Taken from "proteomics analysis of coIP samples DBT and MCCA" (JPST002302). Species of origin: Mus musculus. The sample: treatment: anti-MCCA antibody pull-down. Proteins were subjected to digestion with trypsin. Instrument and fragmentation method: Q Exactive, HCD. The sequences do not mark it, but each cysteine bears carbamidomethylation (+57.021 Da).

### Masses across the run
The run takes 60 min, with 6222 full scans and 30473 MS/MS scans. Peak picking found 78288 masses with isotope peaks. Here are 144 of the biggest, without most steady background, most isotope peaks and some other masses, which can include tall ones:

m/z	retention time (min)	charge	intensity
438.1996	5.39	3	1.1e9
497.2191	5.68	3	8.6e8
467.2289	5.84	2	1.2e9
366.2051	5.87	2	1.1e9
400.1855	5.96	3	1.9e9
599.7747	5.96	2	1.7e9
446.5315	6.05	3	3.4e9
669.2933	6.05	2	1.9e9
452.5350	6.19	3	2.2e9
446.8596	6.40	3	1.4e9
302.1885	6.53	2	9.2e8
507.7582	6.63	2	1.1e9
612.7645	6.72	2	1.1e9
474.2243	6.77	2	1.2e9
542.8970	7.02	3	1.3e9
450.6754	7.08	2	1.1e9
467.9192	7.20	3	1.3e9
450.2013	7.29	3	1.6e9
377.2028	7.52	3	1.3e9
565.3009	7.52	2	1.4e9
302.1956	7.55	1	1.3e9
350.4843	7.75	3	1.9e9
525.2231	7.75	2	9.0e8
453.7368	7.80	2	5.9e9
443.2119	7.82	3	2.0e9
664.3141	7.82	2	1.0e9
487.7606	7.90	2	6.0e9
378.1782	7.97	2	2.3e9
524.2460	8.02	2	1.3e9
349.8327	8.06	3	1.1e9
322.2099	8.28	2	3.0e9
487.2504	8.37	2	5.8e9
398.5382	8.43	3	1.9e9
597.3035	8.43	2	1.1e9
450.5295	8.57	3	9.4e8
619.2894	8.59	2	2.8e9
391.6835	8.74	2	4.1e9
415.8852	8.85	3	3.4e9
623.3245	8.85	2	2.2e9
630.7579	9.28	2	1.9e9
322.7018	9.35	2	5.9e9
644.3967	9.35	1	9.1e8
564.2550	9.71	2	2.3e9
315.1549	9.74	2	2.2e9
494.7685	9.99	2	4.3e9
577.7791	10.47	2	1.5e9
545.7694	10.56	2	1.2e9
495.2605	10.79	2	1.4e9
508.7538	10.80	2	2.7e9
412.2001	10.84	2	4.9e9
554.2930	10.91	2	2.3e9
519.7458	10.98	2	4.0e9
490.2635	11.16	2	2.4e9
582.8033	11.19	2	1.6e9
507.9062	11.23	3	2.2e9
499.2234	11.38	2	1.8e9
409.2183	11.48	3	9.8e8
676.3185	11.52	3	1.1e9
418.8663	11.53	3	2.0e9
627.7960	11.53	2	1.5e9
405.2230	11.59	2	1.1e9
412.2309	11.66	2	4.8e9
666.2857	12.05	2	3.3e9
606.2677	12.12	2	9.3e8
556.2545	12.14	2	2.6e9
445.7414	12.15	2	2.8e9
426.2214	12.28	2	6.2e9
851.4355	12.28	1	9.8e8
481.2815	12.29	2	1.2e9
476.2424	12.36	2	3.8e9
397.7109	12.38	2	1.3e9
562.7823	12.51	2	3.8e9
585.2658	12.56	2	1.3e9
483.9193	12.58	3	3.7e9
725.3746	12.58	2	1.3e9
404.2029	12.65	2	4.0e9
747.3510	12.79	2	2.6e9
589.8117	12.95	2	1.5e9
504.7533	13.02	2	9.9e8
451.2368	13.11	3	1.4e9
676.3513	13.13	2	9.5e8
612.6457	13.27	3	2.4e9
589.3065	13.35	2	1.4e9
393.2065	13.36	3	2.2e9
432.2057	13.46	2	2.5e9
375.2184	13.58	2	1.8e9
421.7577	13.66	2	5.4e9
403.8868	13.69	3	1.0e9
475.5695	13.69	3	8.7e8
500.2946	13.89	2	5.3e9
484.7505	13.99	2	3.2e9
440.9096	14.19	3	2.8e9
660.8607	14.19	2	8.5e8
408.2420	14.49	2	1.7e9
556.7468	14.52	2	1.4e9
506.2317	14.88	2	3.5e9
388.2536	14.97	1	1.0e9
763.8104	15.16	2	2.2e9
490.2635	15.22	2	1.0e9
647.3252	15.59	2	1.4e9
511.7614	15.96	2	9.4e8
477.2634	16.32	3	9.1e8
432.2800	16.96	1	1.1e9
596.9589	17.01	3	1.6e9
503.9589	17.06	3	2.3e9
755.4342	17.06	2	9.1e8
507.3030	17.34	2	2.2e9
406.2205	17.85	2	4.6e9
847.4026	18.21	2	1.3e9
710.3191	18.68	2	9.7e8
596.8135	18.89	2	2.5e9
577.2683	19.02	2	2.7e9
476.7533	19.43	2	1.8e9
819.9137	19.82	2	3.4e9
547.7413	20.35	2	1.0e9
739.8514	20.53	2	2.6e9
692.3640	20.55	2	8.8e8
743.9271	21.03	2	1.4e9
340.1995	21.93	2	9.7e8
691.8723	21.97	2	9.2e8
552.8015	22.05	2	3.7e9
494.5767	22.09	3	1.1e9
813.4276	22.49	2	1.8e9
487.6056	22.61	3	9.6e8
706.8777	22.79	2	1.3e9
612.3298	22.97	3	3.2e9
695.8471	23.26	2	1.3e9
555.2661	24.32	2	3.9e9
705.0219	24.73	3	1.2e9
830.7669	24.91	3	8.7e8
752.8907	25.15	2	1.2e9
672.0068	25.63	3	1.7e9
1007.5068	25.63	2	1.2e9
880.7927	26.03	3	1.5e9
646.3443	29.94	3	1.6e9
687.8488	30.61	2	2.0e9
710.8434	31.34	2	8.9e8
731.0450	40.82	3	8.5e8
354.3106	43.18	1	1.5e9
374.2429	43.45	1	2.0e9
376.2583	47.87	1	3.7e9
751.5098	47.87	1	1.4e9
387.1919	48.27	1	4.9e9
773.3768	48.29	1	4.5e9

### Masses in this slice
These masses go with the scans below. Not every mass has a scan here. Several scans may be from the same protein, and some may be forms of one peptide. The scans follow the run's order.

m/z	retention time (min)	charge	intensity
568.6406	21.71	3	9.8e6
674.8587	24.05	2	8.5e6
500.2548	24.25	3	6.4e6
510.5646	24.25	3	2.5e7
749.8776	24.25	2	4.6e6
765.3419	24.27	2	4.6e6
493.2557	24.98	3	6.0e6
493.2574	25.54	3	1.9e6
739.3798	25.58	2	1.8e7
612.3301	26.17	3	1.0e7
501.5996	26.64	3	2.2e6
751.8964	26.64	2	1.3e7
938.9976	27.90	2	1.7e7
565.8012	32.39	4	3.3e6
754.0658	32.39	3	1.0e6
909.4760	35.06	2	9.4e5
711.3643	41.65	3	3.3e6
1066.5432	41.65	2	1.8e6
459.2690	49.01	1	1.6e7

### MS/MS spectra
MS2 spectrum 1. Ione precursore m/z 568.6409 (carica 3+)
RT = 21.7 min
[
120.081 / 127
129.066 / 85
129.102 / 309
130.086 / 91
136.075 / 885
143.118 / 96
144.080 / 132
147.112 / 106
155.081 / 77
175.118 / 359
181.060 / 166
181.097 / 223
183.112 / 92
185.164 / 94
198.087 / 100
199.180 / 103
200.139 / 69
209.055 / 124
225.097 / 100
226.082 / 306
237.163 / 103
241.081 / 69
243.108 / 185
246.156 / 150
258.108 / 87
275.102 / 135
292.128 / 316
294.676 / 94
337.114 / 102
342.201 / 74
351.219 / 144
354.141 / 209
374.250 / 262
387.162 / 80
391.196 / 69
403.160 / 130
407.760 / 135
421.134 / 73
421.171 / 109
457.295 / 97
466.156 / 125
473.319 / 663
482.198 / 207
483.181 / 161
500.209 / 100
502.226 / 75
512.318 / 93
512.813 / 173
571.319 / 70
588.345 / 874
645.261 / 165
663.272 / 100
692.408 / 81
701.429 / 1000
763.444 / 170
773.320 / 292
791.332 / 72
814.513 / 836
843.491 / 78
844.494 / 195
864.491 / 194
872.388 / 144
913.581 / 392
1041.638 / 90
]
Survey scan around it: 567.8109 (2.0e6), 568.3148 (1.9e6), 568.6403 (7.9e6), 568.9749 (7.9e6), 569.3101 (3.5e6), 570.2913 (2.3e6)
Best match: QNQEYQVLLDVKAR
Certainty: 99%
From: Keratin, type I cuticular Ha1 (Krt31, Q61765) (or a close relative), a common contaminant
Fragment assignments: 175.118 is y1; 246.156 is y2; 374.250 is y3; 473.319 is y4; 237.163 is y4^2; 588.345 is y5; 294.676 is y5^2; 701.429 is y6; 351.219 is y6^2; 814.513 is y7; 407.760 is y7^2; 913.581 is y8; 457.295 is y8^2; 1041.638 is y9; 243.108 is b2; 500.209 is b4; 663.272 is b5; 791.332 is b6; 571.319 is y5-17; 512.318 is y9-18^2; 512.813 is y9-17^2; 225.097 is b2-18; 226.082 is b2-17; 354.141 is b3-17; 482.198 is b4-18; 483.181 is b4-17; 645.261 is b5-18; 773.320 is b6-18; 872.388 is b7-18; 200.139 is internal KA; 258.108 is internal QE; 292.128 is internal YQ; 342.201 is internal LLD; 391.196 is internal YQV; 403.160 is internal QEY-18; 421.171 is internal QEY; 136.075 is Imm-Y

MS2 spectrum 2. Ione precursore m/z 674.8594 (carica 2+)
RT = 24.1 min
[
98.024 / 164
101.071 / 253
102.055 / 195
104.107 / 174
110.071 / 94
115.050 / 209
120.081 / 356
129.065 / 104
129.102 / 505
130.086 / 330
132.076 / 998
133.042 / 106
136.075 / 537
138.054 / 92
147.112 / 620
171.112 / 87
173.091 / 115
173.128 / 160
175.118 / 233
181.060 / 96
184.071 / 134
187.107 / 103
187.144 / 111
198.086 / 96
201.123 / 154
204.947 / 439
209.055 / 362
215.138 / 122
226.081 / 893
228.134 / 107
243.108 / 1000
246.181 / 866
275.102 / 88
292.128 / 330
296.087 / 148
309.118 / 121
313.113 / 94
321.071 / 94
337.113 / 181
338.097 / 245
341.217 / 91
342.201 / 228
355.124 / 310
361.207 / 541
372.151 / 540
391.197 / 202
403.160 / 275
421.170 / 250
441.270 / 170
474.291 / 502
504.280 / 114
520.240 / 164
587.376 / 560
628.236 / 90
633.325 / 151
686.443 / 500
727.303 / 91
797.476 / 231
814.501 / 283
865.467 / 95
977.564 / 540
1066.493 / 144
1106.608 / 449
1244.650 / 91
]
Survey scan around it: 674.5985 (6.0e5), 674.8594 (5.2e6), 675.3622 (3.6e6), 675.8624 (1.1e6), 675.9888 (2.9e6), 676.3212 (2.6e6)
Best match: NQEYQVLLDVK
Certainty: 99%
From: Keratin, type I cuticular Ha1 (Krt31, Q61765) (or a close relative), a common contaminant
Fragment assignments: 147.112 is y1; 246.181 is y2; 361.207 is y3; 474.291 is y4; 587.376 is y5; 686.443 is y6; 814.501 is y7; 977.564 is y8; 1106.608 is y9; 243.108 is b2; 372.151 is b3; 129.102 is y1-18; 130.086 is y1-17; 797.476 is y7-17; 226.081 is b2-17; 355.124 is b3-17; 228.134 is internal QV; 292.128 is internal YQ; 341.217 is internal QVL; 342.201 is internal LLD; 391.197 is internal YQV; 403.160 is internal QEY-18; 421.170 is internal QEY; 441.270 is internal VLLD; 504.280 is internal YQVL; 520.240 is internal EYQV; 101.071 is Imm-Q; 102.055 is Imm-E; 136.075 is Imm-Y

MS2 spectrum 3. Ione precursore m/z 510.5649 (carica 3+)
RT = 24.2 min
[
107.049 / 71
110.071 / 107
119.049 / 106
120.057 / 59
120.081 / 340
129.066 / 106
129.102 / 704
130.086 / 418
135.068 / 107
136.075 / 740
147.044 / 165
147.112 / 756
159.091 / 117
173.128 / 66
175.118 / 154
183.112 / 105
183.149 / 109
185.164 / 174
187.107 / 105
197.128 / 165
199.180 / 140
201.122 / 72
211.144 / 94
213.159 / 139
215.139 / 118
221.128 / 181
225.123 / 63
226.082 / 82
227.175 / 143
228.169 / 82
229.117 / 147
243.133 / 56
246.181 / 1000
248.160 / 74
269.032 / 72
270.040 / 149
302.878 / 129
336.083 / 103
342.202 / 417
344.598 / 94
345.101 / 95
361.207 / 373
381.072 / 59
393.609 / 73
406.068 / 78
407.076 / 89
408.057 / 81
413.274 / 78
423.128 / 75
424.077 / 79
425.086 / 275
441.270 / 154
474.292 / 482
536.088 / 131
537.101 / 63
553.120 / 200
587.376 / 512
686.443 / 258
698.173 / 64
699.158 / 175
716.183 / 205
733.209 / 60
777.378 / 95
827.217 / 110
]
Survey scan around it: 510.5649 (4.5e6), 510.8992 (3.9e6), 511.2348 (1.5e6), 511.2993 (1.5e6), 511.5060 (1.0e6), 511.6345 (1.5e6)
Relative to scan 2, the neutral mass is about 180.97 Da heavier. Shared peaks include that scan's y1, y2, y3, y4, y5 and y6. Shifted by that mass: that scan's b3 to 553.120 (b4 here).
Best match: QNQEYQVLLDVK with an iron(III) ion in place of three protons (+52.911 Da); the site is not settled
Certainty: 90%
From: Keratin, type I cuticular Ha1 (Krt31, Q61765) (or a close relative), a common contaminant
Fragment assignments: 147.112 is y1; 246.181 is y2; 361.207 is y3; 474.292 is y4; 587.376 is y5; 686.443 is y6; 553.120 is b4; 716.183 is b5; 129.102 is y1-18; 130.086 is y1-17; 228.169 is y2-18; 226.082 is b2-17; 536.088 is b4-17; 698.173 is b5-18; 699.158 is b5-17; 827.217 is b6-17; 185.164 is internal VL-28; 199.180 is internal LL-28; 201.122 is internal LD-28; 213.159 is internal VL; 227.175 is internal LL; 229.117 is internal LD; 342.202 is internal LLD; 441.270 is internal VLLD; 136.075 is Imm-Y

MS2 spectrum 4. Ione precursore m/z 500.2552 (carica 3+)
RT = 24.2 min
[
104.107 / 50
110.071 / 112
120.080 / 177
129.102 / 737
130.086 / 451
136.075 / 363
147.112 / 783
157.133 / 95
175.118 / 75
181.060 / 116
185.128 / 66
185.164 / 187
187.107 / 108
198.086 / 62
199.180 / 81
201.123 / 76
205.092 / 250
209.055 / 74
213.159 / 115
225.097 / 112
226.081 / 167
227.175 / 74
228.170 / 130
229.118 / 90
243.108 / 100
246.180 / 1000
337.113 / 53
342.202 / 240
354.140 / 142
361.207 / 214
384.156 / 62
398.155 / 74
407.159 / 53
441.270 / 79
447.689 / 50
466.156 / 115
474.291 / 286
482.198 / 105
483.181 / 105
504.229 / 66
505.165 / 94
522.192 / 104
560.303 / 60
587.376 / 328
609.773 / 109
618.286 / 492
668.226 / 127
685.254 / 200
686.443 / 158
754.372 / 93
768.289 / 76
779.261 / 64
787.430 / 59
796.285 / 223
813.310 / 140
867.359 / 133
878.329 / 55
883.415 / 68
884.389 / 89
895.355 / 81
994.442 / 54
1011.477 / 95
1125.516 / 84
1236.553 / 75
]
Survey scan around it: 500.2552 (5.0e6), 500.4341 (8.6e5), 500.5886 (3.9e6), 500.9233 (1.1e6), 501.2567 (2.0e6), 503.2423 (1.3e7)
Relative to scan 3, the neutral mass is about 30.93 Da lighter. The peaks in common include that scan's y1, y2, y3, y4, y5 and y6. Shifted by that mass: that scan's b4 to 522.192, b5 to 685.254.
Best match: QNQEYQVLLDVK and a sodium ion in place of a proton (+21.982 Da), position not fixed by the fragments
Certainty: 90%
From: Keratin, type I cuticular Ha1 (Krt31, Q61765) (or a close relative), a common contaminant
Fragment assignments: 147.112 is y1; 246.180 is y2; 361.207 is y3; 474.291 is y4; 587.376 is y5; 686.443 is y6; 243.108 is b2; 522.192 is b4; 685.254 is b5; 813.310 is b6; 129.102 is y1-18; 130.086 is y1-17; 228.170 is y2-18; 225.097 is b2-18; 226.081 is b2-17; 354.140 is b3-17; 505.165 is b4-17; 668.226 is b5-17; 796.285 is b6-17; 895.355 is b7-17; 1236.553 is b10-17; 185.164 is internal VL-28; 199.180 is internal LL-28; 201.123 is internal LD-28; 213.159 is internal VL; 227.175 is internal LL; 229.118 is internal LD; 342.202 is internal LLD; 441.270 is internal VLLD; 136.075 is Imm-Y

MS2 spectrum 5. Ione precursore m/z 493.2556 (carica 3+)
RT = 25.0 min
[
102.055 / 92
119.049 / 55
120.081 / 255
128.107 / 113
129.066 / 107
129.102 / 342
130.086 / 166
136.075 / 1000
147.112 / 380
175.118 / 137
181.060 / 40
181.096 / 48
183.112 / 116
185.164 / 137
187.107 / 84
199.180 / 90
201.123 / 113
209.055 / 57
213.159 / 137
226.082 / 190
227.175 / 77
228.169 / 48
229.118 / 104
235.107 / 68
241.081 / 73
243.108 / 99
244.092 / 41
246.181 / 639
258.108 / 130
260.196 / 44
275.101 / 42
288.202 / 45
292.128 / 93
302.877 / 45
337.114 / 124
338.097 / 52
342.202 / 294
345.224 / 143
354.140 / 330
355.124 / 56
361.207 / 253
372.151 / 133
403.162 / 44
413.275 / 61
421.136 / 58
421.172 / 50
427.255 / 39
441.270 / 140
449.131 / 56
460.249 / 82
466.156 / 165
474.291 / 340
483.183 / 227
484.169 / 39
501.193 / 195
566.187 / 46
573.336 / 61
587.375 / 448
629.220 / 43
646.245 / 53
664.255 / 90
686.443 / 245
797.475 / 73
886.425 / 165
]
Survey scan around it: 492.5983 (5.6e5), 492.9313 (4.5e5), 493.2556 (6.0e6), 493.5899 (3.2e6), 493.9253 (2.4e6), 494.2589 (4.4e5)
Best match: QNQ(+0.98)EYQVLLDVK
Certainty: 40%
Other possibilities: QN(+0.98)QEYQVLLDVK (35%); Q(+0.98)NQEYQVLLDVK (25%)
From: Keratin, type I cuticular Ha1 (Krt31, Q61765) (or a close relative), a common contaminant
Fragment assignments, assuming the first: 147.112 is y1; 246.181 is y2; 361.207 is y3; 474.291 is y4; 587.375 is y5; 686.443 is y6; 243.108 is b2; 372.151 is b3; 501.193 is b4; 664.255 is b5; 129.102 is y1-18; 130.086 is y1-17; 228.169 is y2-18; 797.475 is y7-17; 226.082 is b2-17; 354.140 is b3-18; 355.124 is b3-17; 483.183 is b4-18; 484.169 is b4-17; 646.245 is b5-18; 185.164 is internal VL-28; 199.180 is internal LL-28; 201.123 is internal LD-28; 213.159 is internal VL; 227.175 is internal LL; 229.118 is internal LD; 244.092 is internal NQ(+0.98); 292.128 is internal YQ; 342.202 is internal LLD; 403.162 is internal EYQ-18; 421.172 is internal EYQ; 441.270 is internal VLLD; 102.055 is Imm-E; 136.075 is Imm-Y

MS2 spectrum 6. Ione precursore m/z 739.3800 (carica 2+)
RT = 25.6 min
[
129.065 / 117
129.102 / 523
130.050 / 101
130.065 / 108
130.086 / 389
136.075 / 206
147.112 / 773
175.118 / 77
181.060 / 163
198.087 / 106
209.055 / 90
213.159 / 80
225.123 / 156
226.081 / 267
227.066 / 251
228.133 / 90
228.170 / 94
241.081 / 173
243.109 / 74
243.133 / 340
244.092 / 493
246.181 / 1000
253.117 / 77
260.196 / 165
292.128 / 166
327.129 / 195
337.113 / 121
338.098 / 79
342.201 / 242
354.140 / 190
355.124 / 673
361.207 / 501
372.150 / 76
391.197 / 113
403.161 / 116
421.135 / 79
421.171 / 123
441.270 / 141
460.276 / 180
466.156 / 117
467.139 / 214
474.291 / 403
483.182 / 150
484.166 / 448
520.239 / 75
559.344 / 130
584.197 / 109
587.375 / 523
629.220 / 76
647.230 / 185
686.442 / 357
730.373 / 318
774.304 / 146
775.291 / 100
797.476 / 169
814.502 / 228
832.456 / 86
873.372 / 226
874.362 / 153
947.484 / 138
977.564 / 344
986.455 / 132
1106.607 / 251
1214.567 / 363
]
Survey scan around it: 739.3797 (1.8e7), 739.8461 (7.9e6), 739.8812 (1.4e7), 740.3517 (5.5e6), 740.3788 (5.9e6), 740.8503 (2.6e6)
Compared with scan 4, this peptide measures about 21.00 Da lighter. Recurring here: that scan's y1, y2, y3, y4, y5 and y6.
Best match: QN(+0.98)QEYQVLLDVK
Certainty: 98%
From: Keratin, type I cuticular Ha1 (Krt31, Q61765) (or a close relative), a common contaminant
Fragment assignments: 147.112 is y1; 246.181 is y2; 361.207 is y3; 474.291 is y4; 587.375 is y5; 686.442 is y6; 814.502 is y7; 977.564 is y8; 1106.607 is y9; 244.092 is b2; 372.150 is b3; 129.102 is y1-18; 130.086 is y1-17; 228.170 is y2-18; 797.476 is y7-17; 226.081 is b2-18; 227.066 is b2-17; 354.140 is b3-18; 355.124 is b3-17; 483.182 is b4-18; 484.166 is b4-17; 647.230 is b5-17; 774.304 is b6-18; 775.291 is b6-17; 873.372 is b7-18; 874.362 is b7-17; 986.455 is b8-18; 1214.567 is b10-18; 730.373 is parent-18^2; 213.159 is internal VL; 228.133 is internal QV; 292.128 is internal YQ; 342.201 is internal LLD; 391.197 is internal YQV; 403.161 is internal QEY-18; 421.171 is internal QEY; 441.270 is internal VLLD; 520.239 is internal EYQV; 136.075 is Imm-Y

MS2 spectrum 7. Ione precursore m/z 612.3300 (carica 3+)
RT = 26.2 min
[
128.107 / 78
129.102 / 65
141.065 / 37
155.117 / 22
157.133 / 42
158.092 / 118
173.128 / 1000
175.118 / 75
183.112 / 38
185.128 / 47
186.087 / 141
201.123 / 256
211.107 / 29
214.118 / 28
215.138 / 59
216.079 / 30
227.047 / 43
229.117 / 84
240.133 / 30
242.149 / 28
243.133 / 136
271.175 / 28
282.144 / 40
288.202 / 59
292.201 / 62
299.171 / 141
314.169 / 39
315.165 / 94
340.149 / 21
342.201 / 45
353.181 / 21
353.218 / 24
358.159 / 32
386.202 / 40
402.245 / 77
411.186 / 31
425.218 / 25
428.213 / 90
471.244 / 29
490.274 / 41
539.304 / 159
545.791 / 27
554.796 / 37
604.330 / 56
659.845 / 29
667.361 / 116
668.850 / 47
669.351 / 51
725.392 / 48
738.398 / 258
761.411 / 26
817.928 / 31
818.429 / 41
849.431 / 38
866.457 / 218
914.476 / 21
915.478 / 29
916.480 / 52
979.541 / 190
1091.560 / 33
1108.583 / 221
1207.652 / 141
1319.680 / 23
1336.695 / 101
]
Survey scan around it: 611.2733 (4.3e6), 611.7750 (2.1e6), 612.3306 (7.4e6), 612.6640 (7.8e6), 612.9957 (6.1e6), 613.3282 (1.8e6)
Best match: TVNALEVELQAQHNLR
Certainty: 99%
Fragment assignments: 175.118 is y1; 288.202 is y2; 402.245 is y3; 539.304 is y4; 667.361 is y5; 738.398 is y6; 866.457 is y7; 979.541 is y8; 490.274 is y8^2; 1108.583 is y9; 554.796 is y9^2; 1207.652 is y10; 604.330 is y10^2; 1336.695 is y11; 668.850 is y11^2; 725.392 is y12^2; 817.928 is y14^2; 201.123 is b2; 315.165 is b3; 386.202 is b4; 158.092 is y1-17; 271.175 is y2-17; 849.431 is y7-17; 425.218 is y7-17^2; 1091.560 is y9-17; 545.791 is y9-18^2; 659.845 is y11-18^2; 183.112 is b2-18; 173.128 is a2; 157.133 is internal AL-28; 185.128 is internal AL; 186.087 is internal NA; 211.107 is internal EV-18; 214.118 is internal VN; 215.138 is internal LE-28; 229.117 is internal EV; 242.149 is internal LQ; 243.133 is internal LE; 299.171 is internal NAL; 314.169 is internal ALE; 340.149 is internal EVE-18; 342.201 is internal LEV; 358.159 is internal EVE; 428.213 is internal NALE; 471.244 is internal LEVE; 669.351 is y11^2 M+1; 818.429 is y14^2 M+1

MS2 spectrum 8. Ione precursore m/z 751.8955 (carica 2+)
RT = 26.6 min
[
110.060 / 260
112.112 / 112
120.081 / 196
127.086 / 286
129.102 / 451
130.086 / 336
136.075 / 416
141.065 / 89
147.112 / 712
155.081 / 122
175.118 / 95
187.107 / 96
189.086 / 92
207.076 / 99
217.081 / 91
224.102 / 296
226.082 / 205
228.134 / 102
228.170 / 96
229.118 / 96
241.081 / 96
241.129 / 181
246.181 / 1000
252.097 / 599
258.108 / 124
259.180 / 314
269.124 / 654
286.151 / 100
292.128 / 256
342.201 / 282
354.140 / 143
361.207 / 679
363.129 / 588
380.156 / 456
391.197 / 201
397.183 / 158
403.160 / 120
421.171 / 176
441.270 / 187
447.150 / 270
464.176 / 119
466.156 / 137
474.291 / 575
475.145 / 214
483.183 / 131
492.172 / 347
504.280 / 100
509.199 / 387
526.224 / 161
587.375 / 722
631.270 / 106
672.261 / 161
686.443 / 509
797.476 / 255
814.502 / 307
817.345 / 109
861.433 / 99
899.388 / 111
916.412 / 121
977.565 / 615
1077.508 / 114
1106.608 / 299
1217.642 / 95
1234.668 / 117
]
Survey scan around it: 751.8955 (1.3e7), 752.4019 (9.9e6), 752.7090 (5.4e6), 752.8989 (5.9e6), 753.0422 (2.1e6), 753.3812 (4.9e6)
Relative to scan 4, the neutral mass is about 4.03 Da heavier. Recurring here: scan 4's y1, y2, y3, y4, y5 and y6. Moved by the same mass: that scan's b4 to 526.224, b6 to 817.345.
Best match: (+26.02)-QNQEYQVLLDVK
Certainty: 85%
Other possibilities: something else (15%)
From: Keratin, type I cuticular Ha1 (Krt31, Q61765) (or a close relative), a common contaminant
Fragment assignments: 147.112 is y1; 246.181 is y2; 361.207 is y3; 474.291 is y4; 587.375 is y5; 686.443 is y6; 814.502 is y7; 977.565 is y8; 1106.608 is y9; 1234.668 is y10; 155.081 is b1; 269.124 is b2; 397.183 is b3; 526.224 is b4; 817.345 is b6; 916.412 is b7; 129.102 is y1-18; 130.086 is y1-17; 228.170 is y2-18; 797.476 is y7-17; 1217.642 is y10-17; 252.097 is b2-17; 380.156 is b3-17; 509.199 is b4-17; 672.261 is b5-17; 899.388 is b7-17; 127.086 is a1; 241.129 is a2; 228.134 is internal QV; 229.118 is internal LD; 258.108 is internal QE; 292.128 is internal YQ; 342.201 is internal LLD; 391.197 is internal YQV; 403.160 is internal QEY-18; 421.171 is internal QEY; 441.270 is internal VLLD; 504.280 is internal YQVL; 136.075 is Imm-Y

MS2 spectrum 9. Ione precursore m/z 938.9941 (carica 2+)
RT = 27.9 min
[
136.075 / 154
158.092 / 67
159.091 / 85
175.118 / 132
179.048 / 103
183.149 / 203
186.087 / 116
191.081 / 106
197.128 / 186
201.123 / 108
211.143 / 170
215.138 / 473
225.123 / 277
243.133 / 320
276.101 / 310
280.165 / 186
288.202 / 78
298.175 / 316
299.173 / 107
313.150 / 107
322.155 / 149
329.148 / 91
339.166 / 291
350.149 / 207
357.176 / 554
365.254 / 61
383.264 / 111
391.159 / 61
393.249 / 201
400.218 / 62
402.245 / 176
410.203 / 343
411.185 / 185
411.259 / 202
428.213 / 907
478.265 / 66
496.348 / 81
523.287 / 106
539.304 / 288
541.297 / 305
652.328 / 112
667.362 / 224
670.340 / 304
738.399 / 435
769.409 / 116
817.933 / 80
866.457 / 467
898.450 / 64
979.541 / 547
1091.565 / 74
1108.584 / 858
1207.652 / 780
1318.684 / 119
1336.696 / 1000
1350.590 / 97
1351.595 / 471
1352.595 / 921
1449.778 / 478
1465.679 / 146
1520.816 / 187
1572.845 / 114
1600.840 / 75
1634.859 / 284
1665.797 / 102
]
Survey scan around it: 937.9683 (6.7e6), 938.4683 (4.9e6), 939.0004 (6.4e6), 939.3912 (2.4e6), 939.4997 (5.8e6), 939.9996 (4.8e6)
Against scan 7, this peptide measures about 42.01 Da heavier. Recurring here: scan 7's y5, y6, y7, y8, y9, y10, y11 and y14^2. Shifted by that mass: that scan's b2 to 243.133, b3 to 357.176, b4 to 428.213.
Best match: (+42.01)-TVNALEVELQAQHNLR
Certainty: 70%
Other possibilities: something else (30%)
Fragment assignments: 175.118 is y1; 288.202 is y2; 402.245 is y3; 539.304 is y4; 667.362 is y5; 738.399 is y6; 866.457 is y7; 979.541 is y8; 1108.584 is y9; 1207.652 is y10; 1336.696 is y11; 1449.778 is y12; 1520.816 is y13; 1634.859 is y14; 817.933 is y14^2; 243.133 is b2; 357.176 is b3; 428.213 is b4; 541.297 is b5; 670.340 is b6; 769.409 is b7; 898.450 is b8; 158.092 is y1-17; 1091.565 is y9-17; 1318.684 is y11-18; 225.123 is b2-18; 339.166 is b3-18; 410.203 is b4-18; 411.185 is b4-17; 523.287 is b5-18; 652.328 is b6-18; 215.138 is a2; 400.218 is a4; 186.087 is internal NA; 299.173 is internal NAL

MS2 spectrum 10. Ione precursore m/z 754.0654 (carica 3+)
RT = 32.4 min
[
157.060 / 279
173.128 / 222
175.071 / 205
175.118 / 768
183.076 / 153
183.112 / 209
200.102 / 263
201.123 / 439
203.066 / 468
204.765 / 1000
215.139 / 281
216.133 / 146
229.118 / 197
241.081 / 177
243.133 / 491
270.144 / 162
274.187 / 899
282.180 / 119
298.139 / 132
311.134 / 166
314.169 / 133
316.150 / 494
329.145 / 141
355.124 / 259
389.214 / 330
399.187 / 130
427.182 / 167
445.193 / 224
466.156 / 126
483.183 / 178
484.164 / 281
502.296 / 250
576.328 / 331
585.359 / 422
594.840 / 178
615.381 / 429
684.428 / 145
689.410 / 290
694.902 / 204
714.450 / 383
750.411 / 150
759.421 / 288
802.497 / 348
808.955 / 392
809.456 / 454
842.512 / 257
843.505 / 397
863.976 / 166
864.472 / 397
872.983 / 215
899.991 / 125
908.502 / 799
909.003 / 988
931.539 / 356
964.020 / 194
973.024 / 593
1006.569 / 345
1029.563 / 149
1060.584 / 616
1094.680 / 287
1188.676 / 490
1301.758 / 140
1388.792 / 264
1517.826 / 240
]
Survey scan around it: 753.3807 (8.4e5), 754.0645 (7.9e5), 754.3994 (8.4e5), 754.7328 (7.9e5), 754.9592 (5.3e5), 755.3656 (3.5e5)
Best match: SDLEAQVESLKEELLCLKR
Certainty: 99%
From: Keratin, type I cuticular Ha1 (Krt31, Q61765) (or a close relative), a common contaminant
Fragment assignments: 175.118 is y1; 576.328 is y4; 689.410 is y5; 802.497 is y6; 931.539 is y7; 1060.584 is y8; 1188.676 is y9; 594.840 is y9^2; 1301.758 is y10; 1388.792 is y11; 694.902 is y11^2; 1517.826 is y12; 759.421 is y12^2; 808.955 is y13^2; 872.983 is y14^2; 908.502 is y15^2; 973.024 is y16^2; 1029.563 is y17^2; 203.066 is b2; 316.150 is b3; 445.193 is b4; 750.411 is y12-18^2; 863.976 is y14-18^2; 864.472 is y14-17^2; 899.991 is y15-17^2; 964.020 is y16-18^2; 298.139 is b3-18; 427.182 is b4-18; 175.071 is a2; 173.128 is internal SL-28; 183.112 is internal SL-18; 200.102 is internal AQ; 201.123 is internal SL; 215.139 is internal LE-28; 229.118 is internal DL; 243.133 is internal LE; 311.134 is internal EAQ-18; 314.169 is internal LEA; 329.145 is internal EAQ; 809.456 is y13^2 M+1; 909.003 is y15^2 M+1

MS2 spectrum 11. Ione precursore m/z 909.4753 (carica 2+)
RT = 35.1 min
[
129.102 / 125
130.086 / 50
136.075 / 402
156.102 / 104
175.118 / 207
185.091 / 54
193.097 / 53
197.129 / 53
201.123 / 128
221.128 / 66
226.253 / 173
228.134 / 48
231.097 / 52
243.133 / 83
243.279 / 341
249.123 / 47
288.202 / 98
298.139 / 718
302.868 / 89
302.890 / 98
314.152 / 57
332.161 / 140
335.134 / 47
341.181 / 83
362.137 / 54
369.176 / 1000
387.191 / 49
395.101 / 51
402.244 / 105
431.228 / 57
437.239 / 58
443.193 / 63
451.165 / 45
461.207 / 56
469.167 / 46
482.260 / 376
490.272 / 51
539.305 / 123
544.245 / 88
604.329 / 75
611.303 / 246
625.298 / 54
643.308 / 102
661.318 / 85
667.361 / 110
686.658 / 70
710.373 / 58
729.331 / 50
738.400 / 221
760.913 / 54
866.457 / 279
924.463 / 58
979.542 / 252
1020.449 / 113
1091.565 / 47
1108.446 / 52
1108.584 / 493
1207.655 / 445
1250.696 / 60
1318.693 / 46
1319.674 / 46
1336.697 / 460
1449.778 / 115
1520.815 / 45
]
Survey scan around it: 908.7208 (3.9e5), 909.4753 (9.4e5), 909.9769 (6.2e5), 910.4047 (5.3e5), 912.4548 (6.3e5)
Against scan 7, this peptide measures about 17.03 Da lighter. The peaks in common include that scan's y6, y7, y8, y8^2, y9, y10, y10^2 and y11. Shifted by that mass: scan 7's b3 to 298.139, b4 to 369.176.
Best match: TVN(-17.03)ALEVELQAQHNLR
Certainty: 90%
Fragment assignments: 175.118 is y1; 288.202 is y2; 402.244 is y3; 539.305 is y4; 667.361 is y5; 738.400 is y6; 866.457 is y7; 979.542 is y8; 490.272 is y8^2; 1108.584 is y9; 1207.655 is y10; 604.329 is y10^2; 1336.697 is y11; 1449.778 is y12; 1520.815 is y13; 760.913 is y13^2; 201.123 is b2; 298.139 is b3; 369.176 is b4; 482.260 is b5; 611.303 is b6; 710.373 is b7; 1091.565 is y9-17; 1318.693 is y11-18; 1319.674 is y11-17; 341.181 is a4; 228.134 is internal NL; 243.133 is internal LE

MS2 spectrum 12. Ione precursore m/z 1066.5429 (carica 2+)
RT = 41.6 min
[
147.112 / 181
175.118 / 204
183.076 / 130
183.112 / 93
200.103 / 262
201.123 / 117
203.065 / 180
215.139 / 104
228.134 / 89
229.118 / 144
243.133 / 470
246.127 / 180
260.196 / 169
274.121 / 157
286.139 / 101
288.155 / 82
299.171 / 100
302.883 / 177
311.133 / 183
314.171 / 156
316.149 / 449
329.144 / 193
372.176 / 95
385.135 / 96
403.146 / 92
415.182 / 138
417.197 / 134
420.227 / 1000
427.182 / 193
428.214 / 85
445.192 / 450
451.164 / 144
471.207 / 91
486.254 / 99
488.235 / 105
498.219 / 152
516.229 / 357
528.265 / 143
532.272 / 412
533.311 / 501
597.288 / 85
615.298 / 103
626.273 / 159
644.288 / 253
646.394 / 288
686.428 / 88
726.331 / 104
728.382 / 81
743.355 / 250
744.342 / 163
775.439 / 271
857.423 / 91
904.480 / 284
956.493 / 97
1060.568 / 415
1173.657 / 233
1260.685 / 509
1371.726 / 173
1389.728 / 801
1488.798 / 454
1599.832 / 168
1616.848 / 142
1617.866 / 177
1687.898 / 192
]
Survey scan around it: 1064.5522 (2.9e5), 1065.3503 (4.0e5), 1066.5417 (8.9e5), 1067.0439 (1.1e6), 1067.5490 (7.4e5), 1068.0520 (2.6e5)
Best match: SDLEAQVESLREELLCLK
Certainty: 99%
From: Keratin, type I cuticular Ha4 (Krt34, Q9D646) (or a close relative), a common contaminant
Fragment assignments: 147.112 is y1; 260.196 is y2; 420.227 is y3; 533.311 is y4; 646.394 is y5; 775.439 is y6; 904.480 is y7; 1060.568 is y8; 1173.657 is y9; 1260.685 is y10; 1389.728 is y11; 1488.798 is y12; 1616.848 is y13; 1687.898 is y14; 203.065 is b2; 316.149 is b3; 445.192 is b4; 516.229 is b5; 644.288 is b6; 743.355 is b7; 1371.726 is y11-18; 1599.832 is y13-17; 427.182 is b4-18; 498.219 is b5-18; 626.273 is b6-18; 726.331 is b7-17; 288.155 is a3; 417.197 is a4; 488.235 is a5; 183.112 is internal SL-18; 200.103 is internal AQ; 201.123 is internal SL; 215.139 is internal LE-28; 228.134 is internal QV; 229.118 is internal DL; 243.133 is internal LE; 246.127 is internal LC-28; 274.121 is internal LC; 299.171 is internal AQV; 311.133 is internal EAQ-18; 314.171 is internal LEA; 329.144 is internal EAQ; 372.176 is internal EEL; 428.214 is internal EAQV

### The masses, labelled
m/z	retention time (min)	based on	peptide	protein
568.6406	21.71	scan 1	QNQEYQVLLDVKAR	Krt31 (or a close relative), a contaminant
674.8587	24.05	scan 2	NQEYQVLLDVK	Krt31 (or a close relative), a contaminant
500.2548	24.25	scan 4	QNQEYQVLLDVK plus a sodium ion in place of a proton (+21.982 Da), site not determined	Krt31 (or a close relative), a contaminant
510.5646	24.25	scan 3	QNQEYQVLLDVK, carrying an iron(III) ion in place of three protons (+52.911 Da) at an undetermined site	Krt31 (or a close relative), a contaminant
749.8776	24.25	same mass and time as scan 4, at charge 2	QNQEYQVLLDVK with a sodium ion in place of a proton (+21.982 Da) (unlocalised)	Krt31 (or a close relative), a contaminant
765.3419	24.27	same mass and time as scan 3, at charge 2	QNQEYQVLLDVK with an iron(III) ion in place of three protons (+52.911 Da) (unlocalised)	Krt31 (or a close relative), a contaminant
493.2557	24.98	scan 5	QNQ(+0.98)EYQVLLDVK (site uncertain)	Krt31 (or a close relative), a contaminant
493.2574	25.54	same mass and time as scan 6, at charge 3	QN(+0.98)QEYQVLLDVK	Krt31 (or a close relative), a contaminant
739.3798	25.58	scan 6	QN(+0.98)QEYQVLLDVK	Krt31 (or a close relative), a contaminant
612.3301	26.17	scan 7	TVNALEVELQAQHNLR	-
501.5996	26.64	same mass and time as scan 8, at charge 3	(+26.02)-QNQEYQVLLDVK	Krt31 (or a close relative), a contaminant
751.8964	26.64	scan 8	(+26.02)-QNQEYQVLLDVK	Krt31 (or a close relative), a contaminant
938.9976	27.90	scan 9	(+42.01)-TVNALEVELQAQHNLR (uncertain)	-
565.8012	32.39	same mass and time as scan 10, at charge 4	SDLEAQVESLKEELLCLKR	Krt31 (or a close relative), a contaminant
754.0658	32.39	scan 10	SDLEAQVESLKEELLCLKR	Krt31 (or a close relative), a contaminant
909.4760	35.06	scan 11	TVN(-17.03)ALEVELQAQHNLR	-
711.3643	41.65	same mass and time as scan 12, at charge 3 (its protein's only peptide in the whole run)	SDLEAQVESLREELLCLK	Krt34 (or a close relative), a contaminant (rests on one peptide)
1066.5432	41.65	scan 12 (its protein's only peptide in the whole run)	SDLEAQVESLREELLCLK	Krt34 (or a close relative), a contaminant (rests on one peptide)
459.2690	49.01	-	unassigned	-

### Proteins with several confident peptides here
- Scans 1, 2, 3, 4, 5, 6, 8 and 10: 4 peptides of Keratin, type I cuticular Ha1 (Krt31, Q61765), a common contaminant. These scans cover residues 174-192 and 335-348 of its 416 residues. 3 of the peptides could also come from a close relative.